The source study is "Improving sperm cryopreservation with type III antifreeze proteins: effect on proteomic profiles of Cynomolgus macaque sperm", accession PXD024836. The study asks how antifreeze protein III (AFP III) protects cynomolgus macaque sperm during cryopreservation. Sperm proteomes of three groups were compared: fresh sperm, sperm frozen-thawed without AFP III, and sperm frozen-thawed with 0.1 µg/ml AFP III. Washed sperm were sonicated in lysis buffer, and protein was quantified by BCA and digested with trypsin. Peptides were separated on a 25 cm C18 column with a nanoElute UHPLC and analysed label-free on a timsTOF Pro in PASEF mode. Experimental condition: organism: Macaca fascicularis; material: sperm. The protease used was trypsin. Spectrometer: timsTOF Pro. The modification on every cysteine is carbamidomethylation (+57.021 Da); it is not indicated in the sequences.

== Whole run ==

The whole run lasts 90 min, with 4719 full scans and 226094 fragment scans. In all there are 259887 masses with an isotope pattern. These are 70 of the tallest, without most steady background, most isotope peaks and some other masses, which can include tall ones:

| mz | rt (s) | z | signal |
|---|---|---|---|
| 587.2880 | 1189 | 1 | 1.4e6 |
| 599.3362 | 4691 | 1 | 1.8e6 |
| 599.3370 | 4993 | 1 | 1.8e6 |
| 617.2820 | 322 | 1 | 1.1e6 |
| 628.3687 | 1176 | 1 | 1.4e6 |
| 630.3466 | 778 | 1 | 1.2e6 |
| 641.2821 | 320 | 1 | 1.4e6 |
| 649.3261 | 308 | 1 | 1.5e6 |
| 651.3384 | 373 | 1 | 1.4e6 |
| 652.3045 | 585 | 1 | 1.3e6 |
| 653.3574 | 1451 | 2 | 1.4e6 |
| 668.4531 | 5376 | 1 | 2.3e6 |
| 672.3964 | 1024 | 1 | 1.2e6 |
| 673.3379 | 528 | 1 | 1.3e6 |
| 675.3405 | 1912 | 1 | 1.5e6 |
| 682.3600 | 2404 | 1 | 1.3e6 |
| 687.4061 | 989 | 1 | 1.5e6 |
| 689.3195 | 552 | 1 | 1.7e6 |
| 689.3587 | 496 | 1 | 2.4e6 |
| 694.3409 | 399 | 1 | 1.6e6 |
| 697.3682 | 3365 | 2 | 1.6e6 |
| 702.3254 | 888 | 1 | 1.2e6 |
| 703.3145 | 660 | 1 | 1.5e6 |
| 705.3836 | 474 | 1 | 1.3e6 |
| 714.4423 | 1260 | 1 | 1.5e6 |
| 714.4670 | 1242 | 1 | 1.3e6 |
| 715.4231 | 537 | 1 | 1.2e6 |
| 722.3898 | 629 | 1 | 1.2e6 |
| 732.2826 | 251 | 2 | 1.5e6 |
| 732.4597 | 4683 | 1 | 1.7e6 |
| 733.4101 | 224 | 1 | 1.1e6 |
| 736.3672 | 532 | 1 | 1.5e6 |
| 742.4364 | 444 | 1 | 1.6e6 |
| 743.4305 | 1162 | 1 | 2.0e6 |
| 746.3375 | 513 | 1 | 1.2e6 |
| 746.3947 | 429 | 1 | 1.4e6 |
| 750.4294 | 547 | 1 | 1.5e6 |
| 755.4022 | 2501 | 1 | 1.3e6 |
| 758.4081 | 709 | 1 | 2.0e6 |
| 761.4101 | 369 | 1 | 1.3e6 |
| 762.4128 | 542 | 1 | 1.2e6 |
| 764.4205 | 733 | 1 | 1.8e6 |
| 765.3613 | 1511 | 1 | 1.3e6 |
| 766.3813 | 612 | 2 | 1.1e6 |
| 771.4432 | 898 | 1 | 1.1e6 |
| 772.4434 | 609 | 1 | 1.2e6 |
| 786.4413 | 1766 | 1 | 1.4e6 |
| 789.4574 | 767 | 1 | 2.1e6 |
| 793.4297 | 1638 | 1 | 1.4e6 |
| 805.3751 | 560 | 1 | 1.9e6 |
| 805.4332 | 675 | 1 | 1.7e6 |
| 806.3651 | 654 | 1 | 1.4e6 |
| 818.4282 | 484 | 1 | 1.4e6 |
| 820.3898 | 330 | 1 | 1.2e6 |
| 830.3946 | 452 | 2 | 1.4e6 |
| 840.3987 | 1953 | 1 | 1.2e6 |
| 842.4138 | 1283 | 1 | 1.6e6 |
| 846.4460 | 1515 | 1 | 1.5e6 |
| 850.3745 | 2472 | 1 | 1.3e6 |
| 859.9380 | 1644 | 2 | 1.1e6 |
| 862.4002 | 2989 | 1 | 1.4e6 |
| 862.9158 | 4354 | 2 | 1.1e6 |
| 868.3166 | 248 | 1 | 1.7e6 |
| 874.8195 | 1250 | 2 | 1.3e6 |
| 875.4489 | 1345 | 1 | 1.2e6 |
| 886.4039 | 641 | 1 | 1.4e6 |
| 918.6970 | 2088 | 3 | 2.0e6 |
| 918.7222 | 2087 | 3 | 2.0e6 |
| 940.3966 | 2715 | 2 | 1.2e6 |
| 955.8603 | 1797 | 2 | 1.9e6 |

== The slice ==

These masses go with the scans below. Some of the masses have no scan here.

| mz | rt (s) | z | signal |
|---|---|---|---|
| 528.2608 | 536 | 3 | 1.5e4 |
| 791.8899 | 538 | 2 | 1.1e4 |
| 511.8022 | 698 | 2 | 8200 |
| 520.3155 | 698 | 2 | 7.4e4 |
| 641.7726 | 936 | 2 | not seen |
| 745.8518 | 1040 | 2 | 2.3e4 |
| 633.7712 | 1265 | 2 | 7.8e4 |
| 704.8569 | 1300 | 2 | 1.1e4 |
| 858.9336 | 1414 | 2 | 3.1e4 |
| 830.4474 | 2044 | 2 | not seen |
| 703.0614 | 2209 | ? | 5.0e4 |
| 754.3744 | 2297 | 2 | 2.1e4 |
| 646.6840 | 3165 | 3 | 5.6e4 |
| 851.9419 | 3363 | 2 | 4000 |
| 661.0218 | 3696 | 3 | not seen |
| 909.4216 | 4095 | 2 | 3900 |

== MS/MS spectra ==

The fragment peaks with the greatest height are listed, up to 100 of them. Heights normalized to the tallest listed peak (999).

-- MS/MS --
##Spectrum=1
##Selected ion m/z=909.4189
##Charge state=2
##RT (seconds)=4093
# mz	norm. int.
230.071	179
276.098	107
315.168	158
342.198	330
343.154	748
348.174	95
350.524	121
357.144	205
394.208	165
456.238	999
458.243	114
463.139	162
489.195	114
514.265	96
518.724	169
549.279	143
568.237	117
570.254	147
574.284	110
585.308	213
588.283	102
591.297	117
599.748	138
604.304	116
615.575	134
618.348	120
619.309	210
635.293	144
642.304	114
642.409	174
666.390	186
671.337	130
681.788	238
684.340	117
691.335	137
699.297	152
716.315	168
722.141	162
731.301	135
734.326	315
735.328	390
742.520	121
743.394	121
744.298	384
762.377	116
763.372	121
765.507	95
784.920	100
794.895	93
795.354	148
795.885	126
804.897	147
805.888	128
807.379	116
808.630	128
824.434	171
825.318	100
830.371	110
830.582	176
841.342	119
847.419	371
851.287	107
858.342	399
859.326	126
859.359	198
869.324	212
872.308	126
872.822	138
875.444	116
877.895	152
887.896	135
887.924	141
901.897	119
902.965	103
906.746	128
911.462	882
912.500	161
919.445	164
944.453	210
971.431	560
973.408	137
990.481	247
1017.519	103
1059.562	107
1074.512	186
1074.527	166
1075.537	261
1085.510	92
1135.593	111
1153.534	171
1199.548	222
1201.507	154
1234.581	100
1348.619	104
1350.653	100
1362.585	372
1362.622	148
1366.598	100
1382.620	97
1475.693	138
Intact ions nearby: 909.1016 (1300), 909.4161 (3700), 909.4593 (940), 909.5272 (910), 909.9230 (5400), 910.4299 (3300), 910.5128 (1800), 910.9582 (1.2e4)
Proposed peptide: NDLLYDILNCQVHSN
How sure: confident
Other candidates: n/a
Peak assignments: 230.071 [b2], 315.168 [a3], 342.198 [internal-DLL], 343.154 [b3], 357.144 [y3], 456.238 [b4], 619.309 [b5], 716.315 [b6-18], 734.326 [b6], 744.298 [y6], 794.895 [y13(2+)], 830.371 [b7-17], 841.342 [y7-17], 847.419 [b7], 858.342 [y7], 971.431 [y8], 1074.527 [b9], 1199.548 [y10], 1234.581 [b10], 1362.585 [y11], 1362.622 [b11], 1475.693 [y12]

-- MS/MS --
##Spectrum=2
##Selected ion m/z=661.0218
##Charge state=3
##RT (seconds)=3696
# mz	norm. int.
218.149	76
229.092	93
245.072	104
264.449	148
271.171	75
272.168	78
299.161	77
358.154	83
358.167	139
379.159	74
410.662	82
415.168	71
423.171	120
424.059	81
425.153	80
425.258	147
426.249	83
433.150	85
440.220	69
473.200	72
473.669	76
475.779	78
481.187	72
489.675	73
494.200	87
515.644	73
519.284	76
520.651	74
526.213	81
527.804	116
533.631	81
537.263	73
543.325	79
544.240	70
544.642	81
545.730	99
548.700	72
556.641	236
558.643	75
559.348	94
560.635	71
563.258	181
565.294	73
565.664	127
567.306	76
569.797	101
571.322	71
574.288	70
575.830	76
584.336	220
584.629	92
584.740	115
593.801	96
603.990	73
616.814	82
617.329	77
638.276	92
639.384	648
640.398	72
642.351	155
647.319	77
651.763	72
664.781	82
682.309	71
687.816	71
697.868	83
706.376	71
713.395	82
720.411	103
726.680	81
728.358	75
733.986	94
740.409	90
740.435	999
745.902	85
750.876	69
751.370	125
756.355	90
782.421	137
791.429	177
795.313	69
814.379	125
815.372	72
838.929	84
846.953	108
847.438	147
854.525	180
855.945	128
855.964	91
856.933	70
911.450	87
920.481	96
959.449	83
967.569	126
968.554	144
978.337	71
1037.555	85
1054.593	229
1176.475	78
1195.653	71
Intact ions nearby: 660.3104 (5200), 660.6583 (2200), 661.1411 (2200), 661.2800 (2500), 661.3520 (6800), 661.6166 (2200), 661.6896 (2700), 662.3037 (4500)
Proposed peptide: K[Carbamyl]VEGLEDLSNLTTLHLR
How sure: probable
Other candidates: n/a
Peak assignments: 271.171 [b2], 425.258 [y3], 440.220 [b4-17], 475.779 [y8-17(2+)], 519.284 [y9-17(2+)], 527.804 [y9(2+)], 575.830 [y10-17(2+)], 584.336 [y10(2+)], 603.990 [y16(3+)], 639.384 [y5], 697.868 [y12-17(2+)], 706.376 [y12(2+)], 740.435 [y6], 782.421 [y14-18(2+)], 791.429 [y14(2+)], 814.379 [b7], 838.929 [b15-17(2+)], 846.953 [y15-18(2+)], 847.438 [b15(2+)], 855.964 [y15(2+)], 967.569 [y8], 1037.555 [y9-17], 1054.593 [y9]

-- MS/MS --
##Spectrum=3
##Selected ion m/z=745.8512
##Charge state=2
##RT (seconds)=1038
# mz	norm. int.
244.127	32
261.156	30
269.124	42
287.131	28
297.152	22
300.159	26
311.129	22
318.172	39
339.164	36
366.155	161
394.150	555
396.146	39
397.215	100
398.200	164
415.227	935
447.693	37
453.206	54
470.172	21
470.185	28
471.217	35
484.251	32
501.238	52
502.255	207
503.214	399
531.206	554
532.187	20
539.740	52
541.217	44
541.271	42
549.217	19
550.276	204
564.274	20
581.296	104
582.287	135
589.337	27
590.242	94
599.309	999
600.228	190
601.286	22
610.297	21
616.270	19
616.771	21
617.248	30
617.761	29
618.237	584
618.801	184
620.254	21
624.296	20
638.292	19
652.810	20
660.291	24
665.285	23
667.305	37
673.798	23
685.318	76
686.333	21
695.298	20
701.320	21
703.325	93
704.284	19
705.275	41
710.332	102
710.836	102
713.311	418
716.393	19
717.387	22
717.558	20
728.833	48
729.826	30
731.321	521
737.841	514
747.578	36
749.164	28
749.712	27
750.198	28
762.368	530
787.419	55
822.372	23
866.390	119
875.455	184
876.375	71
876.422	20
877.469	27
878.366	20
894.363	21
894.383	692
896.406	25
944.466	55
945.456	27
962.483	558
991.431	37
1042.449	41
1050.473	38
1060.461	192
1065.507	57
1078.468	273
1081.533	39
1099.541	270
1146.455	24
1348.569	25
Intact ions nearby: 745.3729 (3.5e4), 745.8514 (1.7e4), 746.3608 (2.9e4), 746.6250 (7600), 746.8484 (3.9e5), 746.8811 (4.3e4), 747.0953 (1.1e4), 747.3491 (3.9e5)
Proposed peptide: APGAEDYAQQDVVK
How sure: probable
Other candidates: n/a
Peak assignments: 297.152 [b4], 541.217 [b6], 624.296 [y11-18(2+)], 704.284 [b7], 710.332 [y13(2+)], 710.836 [y13(2+) iso1], 787.419 [y7], 1065.507 [y9], 1146.455 [b11]

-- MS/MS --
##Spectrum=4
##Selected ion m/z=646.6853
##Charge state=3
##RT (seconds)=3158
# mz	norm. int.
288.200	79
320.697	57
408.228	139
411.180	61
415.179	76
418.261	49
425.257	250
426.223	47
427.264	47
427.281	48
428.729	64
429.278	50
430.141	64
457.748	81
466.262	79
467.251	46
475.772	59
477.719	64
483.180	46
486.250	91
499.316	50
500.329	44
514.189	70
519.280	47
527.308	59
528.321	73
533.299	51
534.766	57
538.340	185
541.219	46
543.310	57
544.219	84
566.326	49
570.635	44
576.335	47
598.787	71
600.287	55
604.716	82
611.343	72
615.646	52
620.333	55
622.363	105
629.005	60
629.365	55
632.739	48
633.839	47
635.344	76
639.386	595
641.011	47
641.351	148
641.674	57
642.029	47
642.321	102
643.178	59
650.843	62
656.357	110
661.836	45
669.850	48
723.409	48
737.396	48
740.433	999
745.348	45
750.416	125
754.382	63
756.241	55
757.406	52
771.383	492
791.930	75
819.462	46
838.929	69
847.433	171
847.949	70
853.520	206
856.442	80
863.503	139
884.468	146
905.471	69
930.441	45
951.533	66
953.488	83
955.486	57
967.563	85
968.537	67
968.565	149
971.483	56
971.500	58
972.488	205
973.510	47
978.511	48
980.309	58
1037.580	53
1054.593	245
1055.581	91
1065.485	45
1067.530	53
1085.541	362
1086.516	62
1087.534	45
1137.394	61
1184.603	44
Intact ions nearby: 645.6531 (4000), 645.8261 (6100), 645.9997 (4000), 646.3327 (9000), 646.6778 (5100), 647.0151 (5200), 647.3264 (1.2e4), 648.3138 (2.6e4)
Against scan 2, this peptide measures about 43.01 Da lighter. Recurring here: scan 2's y3, y5, y6, y8 and y9. Moved by the same mass: that scan's b7 to 771.383.
Proposed peptide: KVEGLEDLSNLTTLHLR
How sure: confident
Other candidates: n/a
Peak assignments: 288.200 [y2], 408.228 [y3-17], 415.179 [internal-GLED], 418.261 [y7-18(2+)], 425.257 [y3], 427.264 [y7(2+)], 475.772 [y8-17(2+)], 486.250 [b9(2+)], 519.280 [y9-17(2+)], 527.308 [b5], 534.766 [b10-17(2+)], 538.340 [y4], 622.363 [y5-17], 639.386 [y5], 641.011 [precursor-17(3+)], 656.357 [b6], 723.409 [y6-17], 740.433 [y6], 757.406 [b14(2+)], 771.383 [b7], 847.433 [y15-17(2+)], 853.520 [y7], 884.468 [b8], 905.471 [y16(2+)], 953.488 [b9-18], 967.563 [y8], 971.500 [b9], 1037.580 [y9-17], 1054.593 [y9], 1067.530 [b10-18], 1085.541 [b10]

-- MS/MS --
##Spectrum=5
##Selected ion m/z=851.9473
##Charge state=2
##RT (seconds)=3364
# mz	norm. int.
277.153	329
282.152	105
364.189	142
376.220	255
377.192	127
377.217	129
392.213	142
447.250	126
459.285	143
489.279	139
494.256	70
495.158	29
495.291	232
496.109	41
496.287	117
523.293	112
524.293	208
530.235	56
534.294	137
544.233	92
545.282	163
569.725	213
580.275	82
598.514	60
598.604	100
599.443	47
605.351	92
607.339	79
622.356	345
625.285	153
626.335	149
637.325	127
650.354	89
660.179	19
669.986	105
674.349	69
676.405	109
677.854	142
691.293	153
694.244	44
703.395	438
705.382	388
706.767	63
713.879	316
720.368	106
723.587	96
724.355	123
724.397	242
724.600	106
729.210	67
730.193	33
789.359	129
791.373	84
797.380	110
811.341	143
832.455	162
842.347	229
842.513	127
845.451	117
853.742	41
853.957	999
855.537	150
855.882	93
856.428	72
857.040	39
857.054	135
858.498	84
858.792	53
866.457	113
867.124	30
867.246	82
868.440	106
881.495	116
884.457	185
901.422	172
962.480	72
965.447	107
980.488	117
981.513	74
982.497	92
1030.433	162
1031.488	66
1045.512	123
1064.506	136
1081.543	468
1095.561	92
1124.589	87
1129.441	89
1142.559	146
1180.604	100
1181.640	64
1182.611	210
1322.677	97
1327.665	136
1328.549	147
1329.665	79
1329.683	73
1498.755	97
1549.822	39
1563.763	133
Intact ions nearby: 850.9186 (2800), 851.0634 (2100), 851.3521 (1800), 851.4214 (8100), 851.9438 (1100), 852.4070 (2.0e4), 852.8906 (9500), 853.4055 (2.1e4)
Proposed peptide: YIVFVTNYPLTTSGK
How sure: confident
Other candidates: n/a
Peak assignments: 277.153 [b2], 376.220 [b3], 392.213 [y4], 495.291 [a4], 523.293 [b4], 622.356 [b5], 703.395 [y7], 713.879 [y13(2+)], 866.457 [y8], 962.480 [y9-18], 980.488 [y9], 982.497 [b8-18], 1064.506 [y10-17], 1081.543 [y10], 1180.604 [y11], 1327.665 [y12]

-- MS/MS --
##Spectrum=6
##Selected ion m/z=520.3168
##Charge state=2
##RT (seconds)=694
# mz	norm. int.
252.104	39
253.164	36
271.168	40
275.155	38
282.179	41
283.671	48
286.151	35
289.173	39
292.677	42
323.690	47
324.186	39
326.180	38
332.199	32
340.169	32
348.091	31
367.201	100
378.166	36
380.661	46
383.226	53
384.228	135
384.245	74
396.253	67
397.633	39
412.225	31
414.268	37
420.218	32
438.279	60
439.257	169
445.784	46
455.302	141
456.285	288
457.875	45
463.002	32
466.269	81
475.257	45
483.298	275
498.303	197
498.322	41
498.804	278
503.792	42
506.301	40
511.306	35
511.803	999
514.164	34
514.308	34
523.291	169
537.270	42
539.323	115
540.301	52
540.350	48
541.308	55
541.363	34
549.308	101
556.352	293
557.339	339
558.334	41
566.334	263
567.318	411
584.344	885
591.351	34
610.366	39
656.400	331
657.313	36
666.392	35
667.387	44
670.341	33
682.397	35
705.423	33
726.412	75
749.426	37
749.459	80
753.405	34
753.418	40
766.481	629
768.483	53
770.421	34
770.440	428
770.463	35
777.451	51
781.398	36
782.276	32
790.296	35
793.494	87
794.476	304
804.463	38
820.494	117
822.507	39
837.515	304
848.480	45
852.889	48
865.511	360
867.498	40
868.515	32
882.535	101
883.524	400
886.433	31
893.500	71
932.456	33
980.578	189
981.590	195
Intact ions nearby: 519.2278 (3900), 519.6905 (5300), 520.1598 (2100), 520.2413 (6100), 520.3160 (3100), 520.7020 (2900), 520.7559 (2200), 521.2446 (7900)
Proposed peptide: RLNVTPLAR
How sure: confident
Other candidates: n/a
Peak assignments: 253.164 [b2-17], 282.179 [internal-PLA], 283.671 [b5-18(2+)], 292.677 [b5(2+)], 332.199 [b6-18(2+)], 367.201 [b3-17], 383.226 [internal-TPLA], 384.228 [b3], 438.279 [y4-18], 439.257 [y4-17], 455.302 [a4], 456.285 [y4], 466.269 [b4-17], 483.298 [b4], 511.306 [precursor-18(2+)], 511.803 [precursor-17(2+)], 539.323 [y5-18], 540.301 [y5-17], 556.352 [a5], 557.339 [y5], 566.334 [b5-18], 567.318 [b5-17], 584.344 [b5], 656.400 [y6], 753.418 [y7-17], 766.481 [a7], 770.440 [y7], 777.451 [b7-17], 794.476 [b7], 837.515 [a8], 848.480 [b8-17], 865.511 [b8], 883.524 [y8]

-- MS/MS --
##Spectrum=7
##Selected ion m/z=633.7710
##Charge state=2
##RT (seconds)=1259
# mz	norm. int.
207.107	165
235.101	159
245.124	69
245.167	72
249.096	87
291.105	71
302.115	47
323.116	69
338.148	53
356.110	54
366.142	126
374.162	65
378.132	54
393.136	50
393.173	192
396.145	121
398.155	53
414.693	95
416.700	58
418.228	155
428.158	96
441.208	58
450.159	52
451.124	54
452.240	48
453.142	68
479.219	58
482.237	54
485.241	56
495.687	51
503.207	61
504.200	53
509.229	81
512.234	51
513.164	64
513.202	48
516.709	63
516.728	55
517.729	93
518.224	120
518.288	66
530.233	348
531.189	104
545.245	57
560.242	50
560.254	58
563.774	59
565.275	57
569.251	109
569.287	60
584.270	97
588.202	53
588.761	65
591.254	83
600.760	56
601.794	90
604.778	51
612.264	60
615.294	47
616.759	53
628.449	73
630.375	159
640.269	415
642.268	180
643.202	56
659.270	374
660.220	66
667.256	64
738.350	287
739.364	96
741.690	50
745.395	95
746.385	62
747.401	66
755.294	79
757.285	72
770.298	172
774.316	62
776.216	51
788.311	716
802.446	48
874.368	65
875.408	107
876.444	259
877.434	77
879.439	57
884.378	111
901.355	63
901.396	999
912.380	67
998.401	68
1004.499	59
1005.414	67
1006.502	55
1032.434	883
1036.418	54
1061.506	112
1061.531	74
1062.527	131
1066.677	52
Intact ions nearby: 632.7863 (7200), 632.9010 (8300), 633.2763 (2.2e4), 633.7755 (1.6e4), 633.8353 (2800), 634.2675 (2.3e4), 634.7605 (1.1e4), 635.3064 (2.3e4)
Proposed peptide: SFMLEEHMDK
How sure: confident
Other candidates: n/a
Peak assignments: 207.107 [a2], 235.101 [b2], 338.148 [a3], 366.142 [b3], 393.173 [y3], 396.145 [internal-EEH], 479.219 [b4], 503.207 [b8(2+)], 509.229 [internal-LEEH], 512.234 [y4-18], 513.202 [y4-17], 516.728 [y8(2+)], 530.233 [y4], 659.270 [y5], 770.298 [y6-18], 788.311 [y6], 874.368 [b7], 884.378 [y7-17], 901.396 [y7], 1005.414 [b8], 1032.434 [y8]

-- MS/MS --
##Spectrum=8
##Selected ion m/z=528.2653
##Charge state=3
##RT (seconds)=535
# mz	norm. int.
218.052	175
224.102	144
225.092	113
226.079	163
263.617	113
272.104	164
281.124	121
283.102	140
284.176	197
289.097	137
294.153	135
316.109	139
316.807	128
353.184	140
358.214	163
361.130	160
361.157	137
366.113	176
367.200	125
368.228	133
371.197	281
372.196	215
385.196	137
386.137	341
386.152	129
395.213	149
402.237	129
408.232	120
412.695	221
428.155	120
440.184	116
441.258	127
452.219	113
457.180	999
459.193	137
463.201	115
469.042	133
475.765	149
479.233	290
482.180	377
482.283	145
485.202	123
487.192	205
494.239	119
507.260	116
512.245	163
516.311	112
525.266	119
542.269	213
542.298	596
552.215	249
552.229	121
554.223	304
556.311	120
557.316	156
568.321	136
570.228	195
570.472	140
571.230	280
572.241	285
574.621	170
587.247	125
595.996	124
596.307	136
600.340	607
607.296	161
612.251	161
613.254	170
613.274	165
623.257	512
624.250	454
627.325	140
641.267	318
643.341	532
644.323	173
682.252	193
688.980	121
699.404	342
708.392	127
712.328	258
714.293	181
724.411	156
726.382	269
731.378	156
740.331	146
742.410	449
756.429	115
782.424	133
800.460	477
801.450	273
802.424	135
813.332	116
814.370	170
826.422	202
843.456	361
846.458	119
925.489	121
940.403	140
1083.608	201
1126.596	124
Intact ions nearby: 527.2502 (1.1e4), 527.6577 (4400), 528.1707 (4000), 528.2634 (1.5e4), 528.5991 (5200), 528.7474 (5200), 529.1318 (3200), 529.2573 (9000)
Proposed peptide: APCGAPSVTVTK[Carbamyl]SHK
How sure: probable
Other candidates: n/a
Peak assignments: 353.184 [y3-18], 371.197 [y3], 386.152 [b4], 457.180 [b5], 525.266 [y4-17], 542.298 [y4], 554.223 [b6], 570.228 [internal-PCGAPS], 623.257 [b7-18], 641.267 [b7], 643.341 [y5], 724.411 [y6-18], 740.331 [b8], 742.410 [y6], 826.422 [y7-17], 843.456 [y7], 925.489 [y8-17], 1126.596 [y10]

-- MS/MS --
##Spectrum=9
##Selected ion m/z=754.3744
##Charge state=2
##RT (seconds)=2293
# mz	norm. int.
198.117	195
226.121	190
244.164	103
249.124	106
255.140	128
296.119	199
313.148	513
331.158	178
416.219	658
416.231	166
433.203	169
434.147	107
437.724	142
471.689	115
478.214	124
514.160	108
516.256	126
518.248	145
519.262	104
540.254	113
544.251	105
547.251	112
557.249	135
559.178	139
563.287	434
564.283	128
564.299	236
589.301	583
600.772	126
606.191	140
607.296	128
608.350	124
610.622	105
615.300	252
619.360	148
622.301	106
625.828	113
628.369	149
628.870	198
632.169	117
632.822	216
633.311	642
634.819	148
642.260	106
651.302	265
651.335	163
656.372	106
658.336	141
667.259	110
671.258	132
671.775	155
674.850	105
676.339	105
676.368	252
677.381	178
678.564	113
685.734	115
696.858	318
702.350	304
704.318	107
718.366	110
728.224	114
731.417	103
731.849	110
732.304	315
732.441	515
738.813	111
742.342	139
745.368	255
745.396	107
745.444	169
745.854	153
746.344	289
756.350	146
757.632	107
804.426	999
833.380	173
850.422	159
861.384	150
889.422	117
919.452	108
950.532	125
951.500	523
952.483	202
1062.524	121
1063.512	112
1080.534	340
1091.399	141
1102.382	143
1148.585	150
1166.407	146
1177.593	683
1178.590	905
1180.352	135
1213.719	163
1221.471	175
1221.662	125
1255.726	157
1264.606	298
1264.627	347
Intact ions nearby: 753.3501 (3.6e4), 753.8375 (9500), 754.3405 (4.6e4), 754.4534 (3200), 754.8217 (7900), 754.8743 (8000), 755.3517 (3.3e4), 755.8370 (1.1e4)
Proposed peptide: DKSPEFQLFGSPR
How sure: confident
Other candidates: n/a
Peak assignments: 226.121 [b2-18], 255.140 [y2-17], 313.148 [b3-18], 331.158 [b3], 416.231 [y4], 557.249 [b5], 563.287 [y5], 589.301 [y10(2+)], 632.822 [y11(2+)], 676.368 [y6], 696.858 [y12(2+)], 704.318 [b6], 745.368 [precursor-18(2+)], 745.854 [precursor-17(2+)], 804.426 [y7], 951.500 [y8], 1062.524 [y9-18], 1063.512 [y9-17], 1080.534 [y9], 1177.593 [y10], 1178.590 [y10 iso1], 1264.627 [y11]

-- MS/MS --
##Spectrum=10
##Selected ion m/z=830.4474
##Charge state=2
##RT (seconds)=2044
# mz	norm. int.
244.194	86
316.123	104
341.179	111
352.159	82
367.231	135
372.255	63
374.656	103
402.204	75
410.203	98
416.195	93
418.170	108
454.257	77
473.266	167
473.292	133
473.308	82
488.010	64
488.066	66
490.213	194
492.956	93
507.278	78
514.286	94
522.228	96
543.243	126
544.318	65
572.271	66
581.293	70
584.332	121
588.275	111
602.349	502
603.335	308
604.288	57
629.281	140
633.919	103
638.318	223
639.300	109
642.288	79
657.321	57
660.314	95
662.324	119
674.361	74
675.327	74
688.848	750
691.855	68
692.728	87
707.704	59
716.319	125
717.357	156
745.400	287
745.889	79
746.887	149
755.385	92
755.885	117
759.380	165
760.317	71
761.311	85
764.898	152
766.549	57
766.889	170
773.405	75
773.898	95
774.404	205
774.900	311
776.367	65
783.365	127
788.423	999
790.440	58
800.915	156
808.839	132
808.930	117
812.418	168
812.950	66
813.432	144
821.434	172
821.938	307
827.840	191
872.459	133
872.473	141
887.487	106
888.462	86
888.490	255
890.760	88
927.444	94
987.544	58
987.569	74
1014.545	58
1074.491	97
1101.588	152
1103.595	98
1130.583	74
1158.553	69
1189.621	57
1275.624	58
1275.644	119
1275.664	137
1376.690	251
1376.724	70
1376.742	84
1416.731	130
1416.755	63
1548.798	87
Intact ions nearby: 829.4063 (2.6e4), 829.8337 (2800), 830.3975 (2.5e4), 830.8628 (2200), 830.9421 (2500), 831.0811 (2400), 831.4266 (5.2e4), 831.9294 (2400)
Proposed peptide: IGITSSDVVWETKPK
How sure: confident
Other candidates: n/a
Peak assignments: 367.231 [b4-18], 372.255 [y3], 473.308 [y4], 584.332 [y5-18], 602.349 [y5], 688.848 [y12(2+)], 745.400 [y13(2+)], 755.385 [b8-18], 764.898 [y14-18(2+)], 773.405 [b8], 773.898 [y14(2+)], 788.423 [y6], 821.434 [precursor-18(2+)], 821.938 [precursor-17(2+)], 872.473 [b9], 887.487 [y7], 1101.588 [y9], 1275.664 [y11], 1376.690 [y12], 1416.731 [b13]

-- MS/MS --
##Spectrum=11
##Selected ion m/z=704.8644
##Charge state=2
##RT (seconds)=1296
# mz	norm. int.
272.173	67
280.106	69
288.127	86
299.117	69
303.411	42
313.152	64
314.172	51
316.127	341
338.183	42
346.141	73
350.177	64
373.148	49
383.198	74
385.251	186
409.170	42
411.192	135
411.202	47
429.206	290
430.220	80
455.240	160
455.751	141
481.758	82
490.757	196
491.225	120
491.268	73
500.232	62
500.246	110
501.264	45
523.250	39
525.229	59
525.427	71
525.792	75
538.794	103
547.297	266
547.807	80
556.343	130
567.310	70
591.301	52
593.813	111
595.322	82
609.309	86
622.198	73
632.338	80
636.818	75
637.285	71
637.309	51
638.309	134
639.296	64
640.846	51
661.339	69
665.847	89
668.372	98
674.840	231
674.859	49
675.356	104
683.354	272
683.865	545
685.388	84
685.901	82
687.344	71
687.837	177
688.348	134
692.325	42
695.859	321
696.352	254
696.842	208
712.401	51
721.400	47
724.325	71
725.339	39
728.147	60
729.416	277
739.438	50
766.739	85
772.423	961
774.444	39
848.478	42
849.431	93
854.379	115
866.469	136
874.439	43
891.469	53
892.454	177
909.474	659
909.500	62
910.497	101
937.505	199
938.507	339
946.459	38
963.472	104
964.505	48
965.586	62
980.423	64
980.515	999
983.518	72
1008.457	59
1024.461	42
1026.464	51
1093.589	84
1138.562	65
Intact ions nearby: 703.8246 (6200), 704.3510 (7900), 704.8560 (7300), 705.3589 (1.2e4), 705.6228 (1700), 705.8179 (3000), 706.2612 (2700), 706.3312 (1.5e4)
Proposed peptide: EWIAHSEK[Carbamyl]LPR
How sure: probable
Other candidates: n/a
Peak assignments: 272.173 [y2], 288.127 [a2], 316.127 [b2], 385.251 [y3], 411.202 [b3-18], 429.206 [b3], 455.240 [y7(2+)], 481.758 [y8-18(2+)], 490.757 [y8(2+)], 500.246 [b4], 501.264 [internal-SEK[Carbamyl]L], 538.794 [y9-17(2+)], 547.297 [y9(2+)], 556.343 [y4], 609.309 [b10-17(2+)], 637.309 [b5], 668.372 [y5-17], 685.388 [y5], 695.859 [precursor-18(2+)], 696.352 [precursor-17(2+)], 724.325 [b6], 772.423 [y6], 891.469 [y7-18], 892.454 [y7-17], 909.500 [y7], 963.472 [y8-17], 980.515 [y8], 1024.461 [b8], 1093.589 [y9]

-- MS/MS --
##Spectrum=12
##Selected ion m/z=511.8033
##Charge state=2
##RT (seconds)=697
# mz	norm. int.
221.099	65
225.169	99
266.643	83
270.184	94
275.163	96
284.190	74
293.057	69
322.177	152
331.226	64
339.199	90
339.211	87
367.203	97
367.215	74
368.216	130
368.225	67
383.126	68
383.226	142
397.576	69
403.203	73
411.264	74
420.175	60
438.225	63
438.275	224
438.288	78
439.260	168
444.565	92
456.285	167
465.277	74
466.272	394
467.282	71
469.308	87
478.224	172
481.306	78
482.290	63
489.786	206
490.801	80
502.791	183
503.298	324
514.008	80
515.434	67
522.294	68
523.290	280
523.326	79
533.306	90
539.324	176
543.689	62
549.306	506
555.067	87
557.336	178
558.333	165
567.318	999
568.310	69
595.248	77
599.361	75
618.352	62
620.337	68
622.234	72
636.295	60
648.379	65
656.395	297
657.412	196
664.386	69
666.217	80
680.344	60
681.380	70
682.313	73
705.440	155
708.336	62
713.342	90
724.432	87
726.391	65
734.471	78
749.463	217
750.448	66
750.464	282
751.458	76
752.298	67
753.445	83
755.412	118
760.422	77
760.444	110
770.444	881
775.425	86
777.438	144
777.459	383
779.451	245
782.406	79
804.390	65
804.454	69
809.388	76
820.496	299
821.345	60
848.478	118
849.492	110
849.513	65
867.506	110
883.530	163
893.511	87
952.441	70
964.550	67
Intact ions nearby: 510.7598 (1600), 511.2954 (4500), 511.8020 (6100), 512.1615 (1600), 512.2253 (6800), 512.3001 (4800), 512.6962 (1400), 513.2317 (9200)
Proposed peptide: unidentified

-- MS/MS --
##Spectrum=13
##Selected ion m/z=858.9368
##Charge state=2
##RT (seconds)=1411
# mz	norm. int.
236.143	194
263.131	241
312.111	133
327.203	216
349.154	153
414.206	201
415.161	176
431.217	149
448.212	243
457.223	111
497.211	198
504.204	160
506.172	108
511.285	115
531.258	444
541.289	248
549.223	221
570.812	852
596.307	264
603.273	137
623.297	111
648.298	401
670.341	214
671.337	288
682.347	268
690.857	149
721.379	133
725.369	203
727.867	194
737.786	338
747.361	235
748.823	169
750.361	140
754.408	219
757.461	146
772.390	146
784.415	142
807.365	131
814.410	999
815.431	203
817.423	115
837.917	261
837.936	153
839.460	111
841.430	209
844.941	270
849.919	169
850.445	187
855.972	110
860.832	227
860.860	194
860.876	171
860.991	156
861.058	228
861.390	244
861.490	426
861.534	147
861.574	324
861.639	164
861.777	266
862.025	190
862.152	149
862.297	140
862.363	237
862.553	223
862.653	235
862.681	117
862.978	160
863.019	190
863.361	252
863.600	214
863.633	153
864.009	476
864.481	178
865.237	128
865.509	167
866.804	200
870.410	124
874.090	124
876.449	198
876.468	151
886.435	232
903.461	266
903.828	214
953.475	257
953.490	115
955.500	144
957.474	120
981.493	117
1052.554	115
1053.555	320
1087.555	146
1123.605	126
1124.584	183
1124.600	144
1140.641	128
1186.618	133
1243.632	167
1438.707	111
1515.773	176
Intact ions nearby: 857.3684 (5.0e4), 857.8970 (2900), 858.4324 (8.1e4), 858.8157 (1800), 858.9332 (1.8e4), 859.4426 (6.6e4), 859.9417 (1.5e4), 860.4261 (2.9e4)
Proposed peptide: VYGQEAVRPSVGPMAR
How sure: confident
Other candidates: n/a
Peak assignments: 448.212 [b4], 457.223 [y4-17], 531.258 [y5], 570.812 [y11(2+)], 648.298 [b6], 690.857 [y13-17(2+)], 727.867 [y14(2+)], 747.361 [b7], 814.410 [y8], 849.919 [precursor-18(2+)], 850.445 [precursor-17(2+)], 886.435 [b8-17], 903.461 [b8], 953.490 [y9-17], 1052.554 [y10-17], 1087.555 [b10], 1123.605 [y11-17], 1124.600 [y11-17 iso1], 1140.641 [y11], 1186.618 [b11], 1243.632 [b12]

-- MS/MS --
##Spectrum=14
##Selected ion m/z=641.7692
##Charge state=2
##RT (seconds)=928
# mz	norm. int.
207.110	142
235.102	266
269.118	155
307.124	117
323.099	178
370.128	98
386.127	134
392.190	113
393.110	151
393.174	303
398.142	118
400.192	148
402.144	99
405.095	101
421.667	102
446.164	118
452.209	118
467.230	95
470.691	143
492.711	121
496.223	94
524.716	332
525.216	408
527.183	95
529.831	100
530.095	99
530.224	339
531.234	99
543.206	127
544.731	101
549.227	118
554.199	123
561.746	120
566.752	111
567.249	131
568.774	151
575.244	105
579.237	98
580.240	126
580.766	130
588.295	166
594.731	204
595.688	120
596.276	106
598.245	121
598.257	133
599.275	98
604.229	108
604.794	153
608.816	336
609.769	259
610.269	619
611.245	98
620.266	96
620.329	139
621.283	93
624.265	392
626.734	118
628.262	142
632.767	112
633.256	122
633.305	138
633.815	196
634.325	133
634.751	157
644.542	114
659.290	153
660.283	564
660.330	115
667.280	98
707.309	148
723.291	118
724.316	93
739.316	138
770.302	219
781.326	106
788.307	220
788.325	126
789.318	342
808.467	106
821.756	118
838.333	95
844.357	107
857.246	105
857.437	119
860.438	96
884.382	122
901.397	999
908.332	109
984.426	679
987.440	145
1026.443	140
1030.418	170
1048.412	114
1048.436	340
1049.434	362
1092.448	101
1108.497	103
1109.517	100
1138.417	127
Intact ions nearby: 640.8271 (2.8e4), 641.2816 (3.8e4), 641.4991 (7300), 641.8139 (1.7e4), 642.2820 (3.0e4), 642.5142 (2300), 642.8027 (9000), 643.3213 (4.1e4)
Compared with scan 7, this peptide measures about 16.00 Da heavier. Recurring here: that scan's b2, y3, y6 and y7. Shifted by that mass, divided by the ion's charge: that scan's y8 to 1048.436, y8(2+) to 524.716.
Proposed peptide: SFM[Oxidation]LEEHMDK
How sure: confident
Other candidates: n/a
Peak assignments: 207.110 [a2], 235.102 [b2], 393.174 [y3], 524.716 [y8(2+)], 525.216 [y8(2+) iso1], 598.257 [y9(2+)], 609.769 [precursor-64(2+)], 624.265 [b5], 632.767 [precursor-18(2+)], 633.256 [precursor-17(2+)], 659.290 [y5], 770.302 [y6-18], 788.325 [y6], 884.382 [y7-17], 901.397 [y7], 1030.418 [y8-18], 1048.436 [y8], 1049.434 [y8 iso1]

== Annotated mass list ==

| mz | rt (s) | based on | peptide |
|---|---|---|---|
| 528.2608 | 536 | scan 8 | APCGAPSVTVTK[Carbamyl]SHK |
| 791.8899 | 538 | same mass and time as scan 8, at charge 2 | APCGAPSVTVTK[Carbamyl]SHK |
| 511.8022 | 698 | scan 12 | unassigned |
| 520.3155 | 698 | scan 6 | RLNVTPLAR |
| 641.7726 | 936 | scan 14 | SFM[Oxidation]LEEHMDK |
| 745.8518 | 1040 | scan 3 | APGAEDYAQQDVVK |
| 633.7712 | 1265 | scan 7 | SFMLEEHMDK |
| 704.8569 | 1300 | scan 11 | EWIAHSEK[Carbamyl]LPR |
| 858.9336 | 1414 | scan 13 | VYGQEAVRPSVGPMAR |
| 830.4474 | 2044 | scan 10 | IGITSSDVVWETKPK |
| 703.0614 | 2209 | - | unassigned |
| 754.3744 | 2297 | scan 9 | DKSPEFQLFGSPR |
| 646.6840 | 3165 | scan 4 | KVEGLEDLSNLTTLHLR |
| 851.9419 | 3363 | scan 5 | YIVFVTNYPLTTSGK |
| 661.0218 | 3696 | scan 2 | K[Carbamyl]VEGLEDLSNLTTLHLR |
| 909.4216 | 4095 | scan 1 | NDLLYDILNCQVHSN |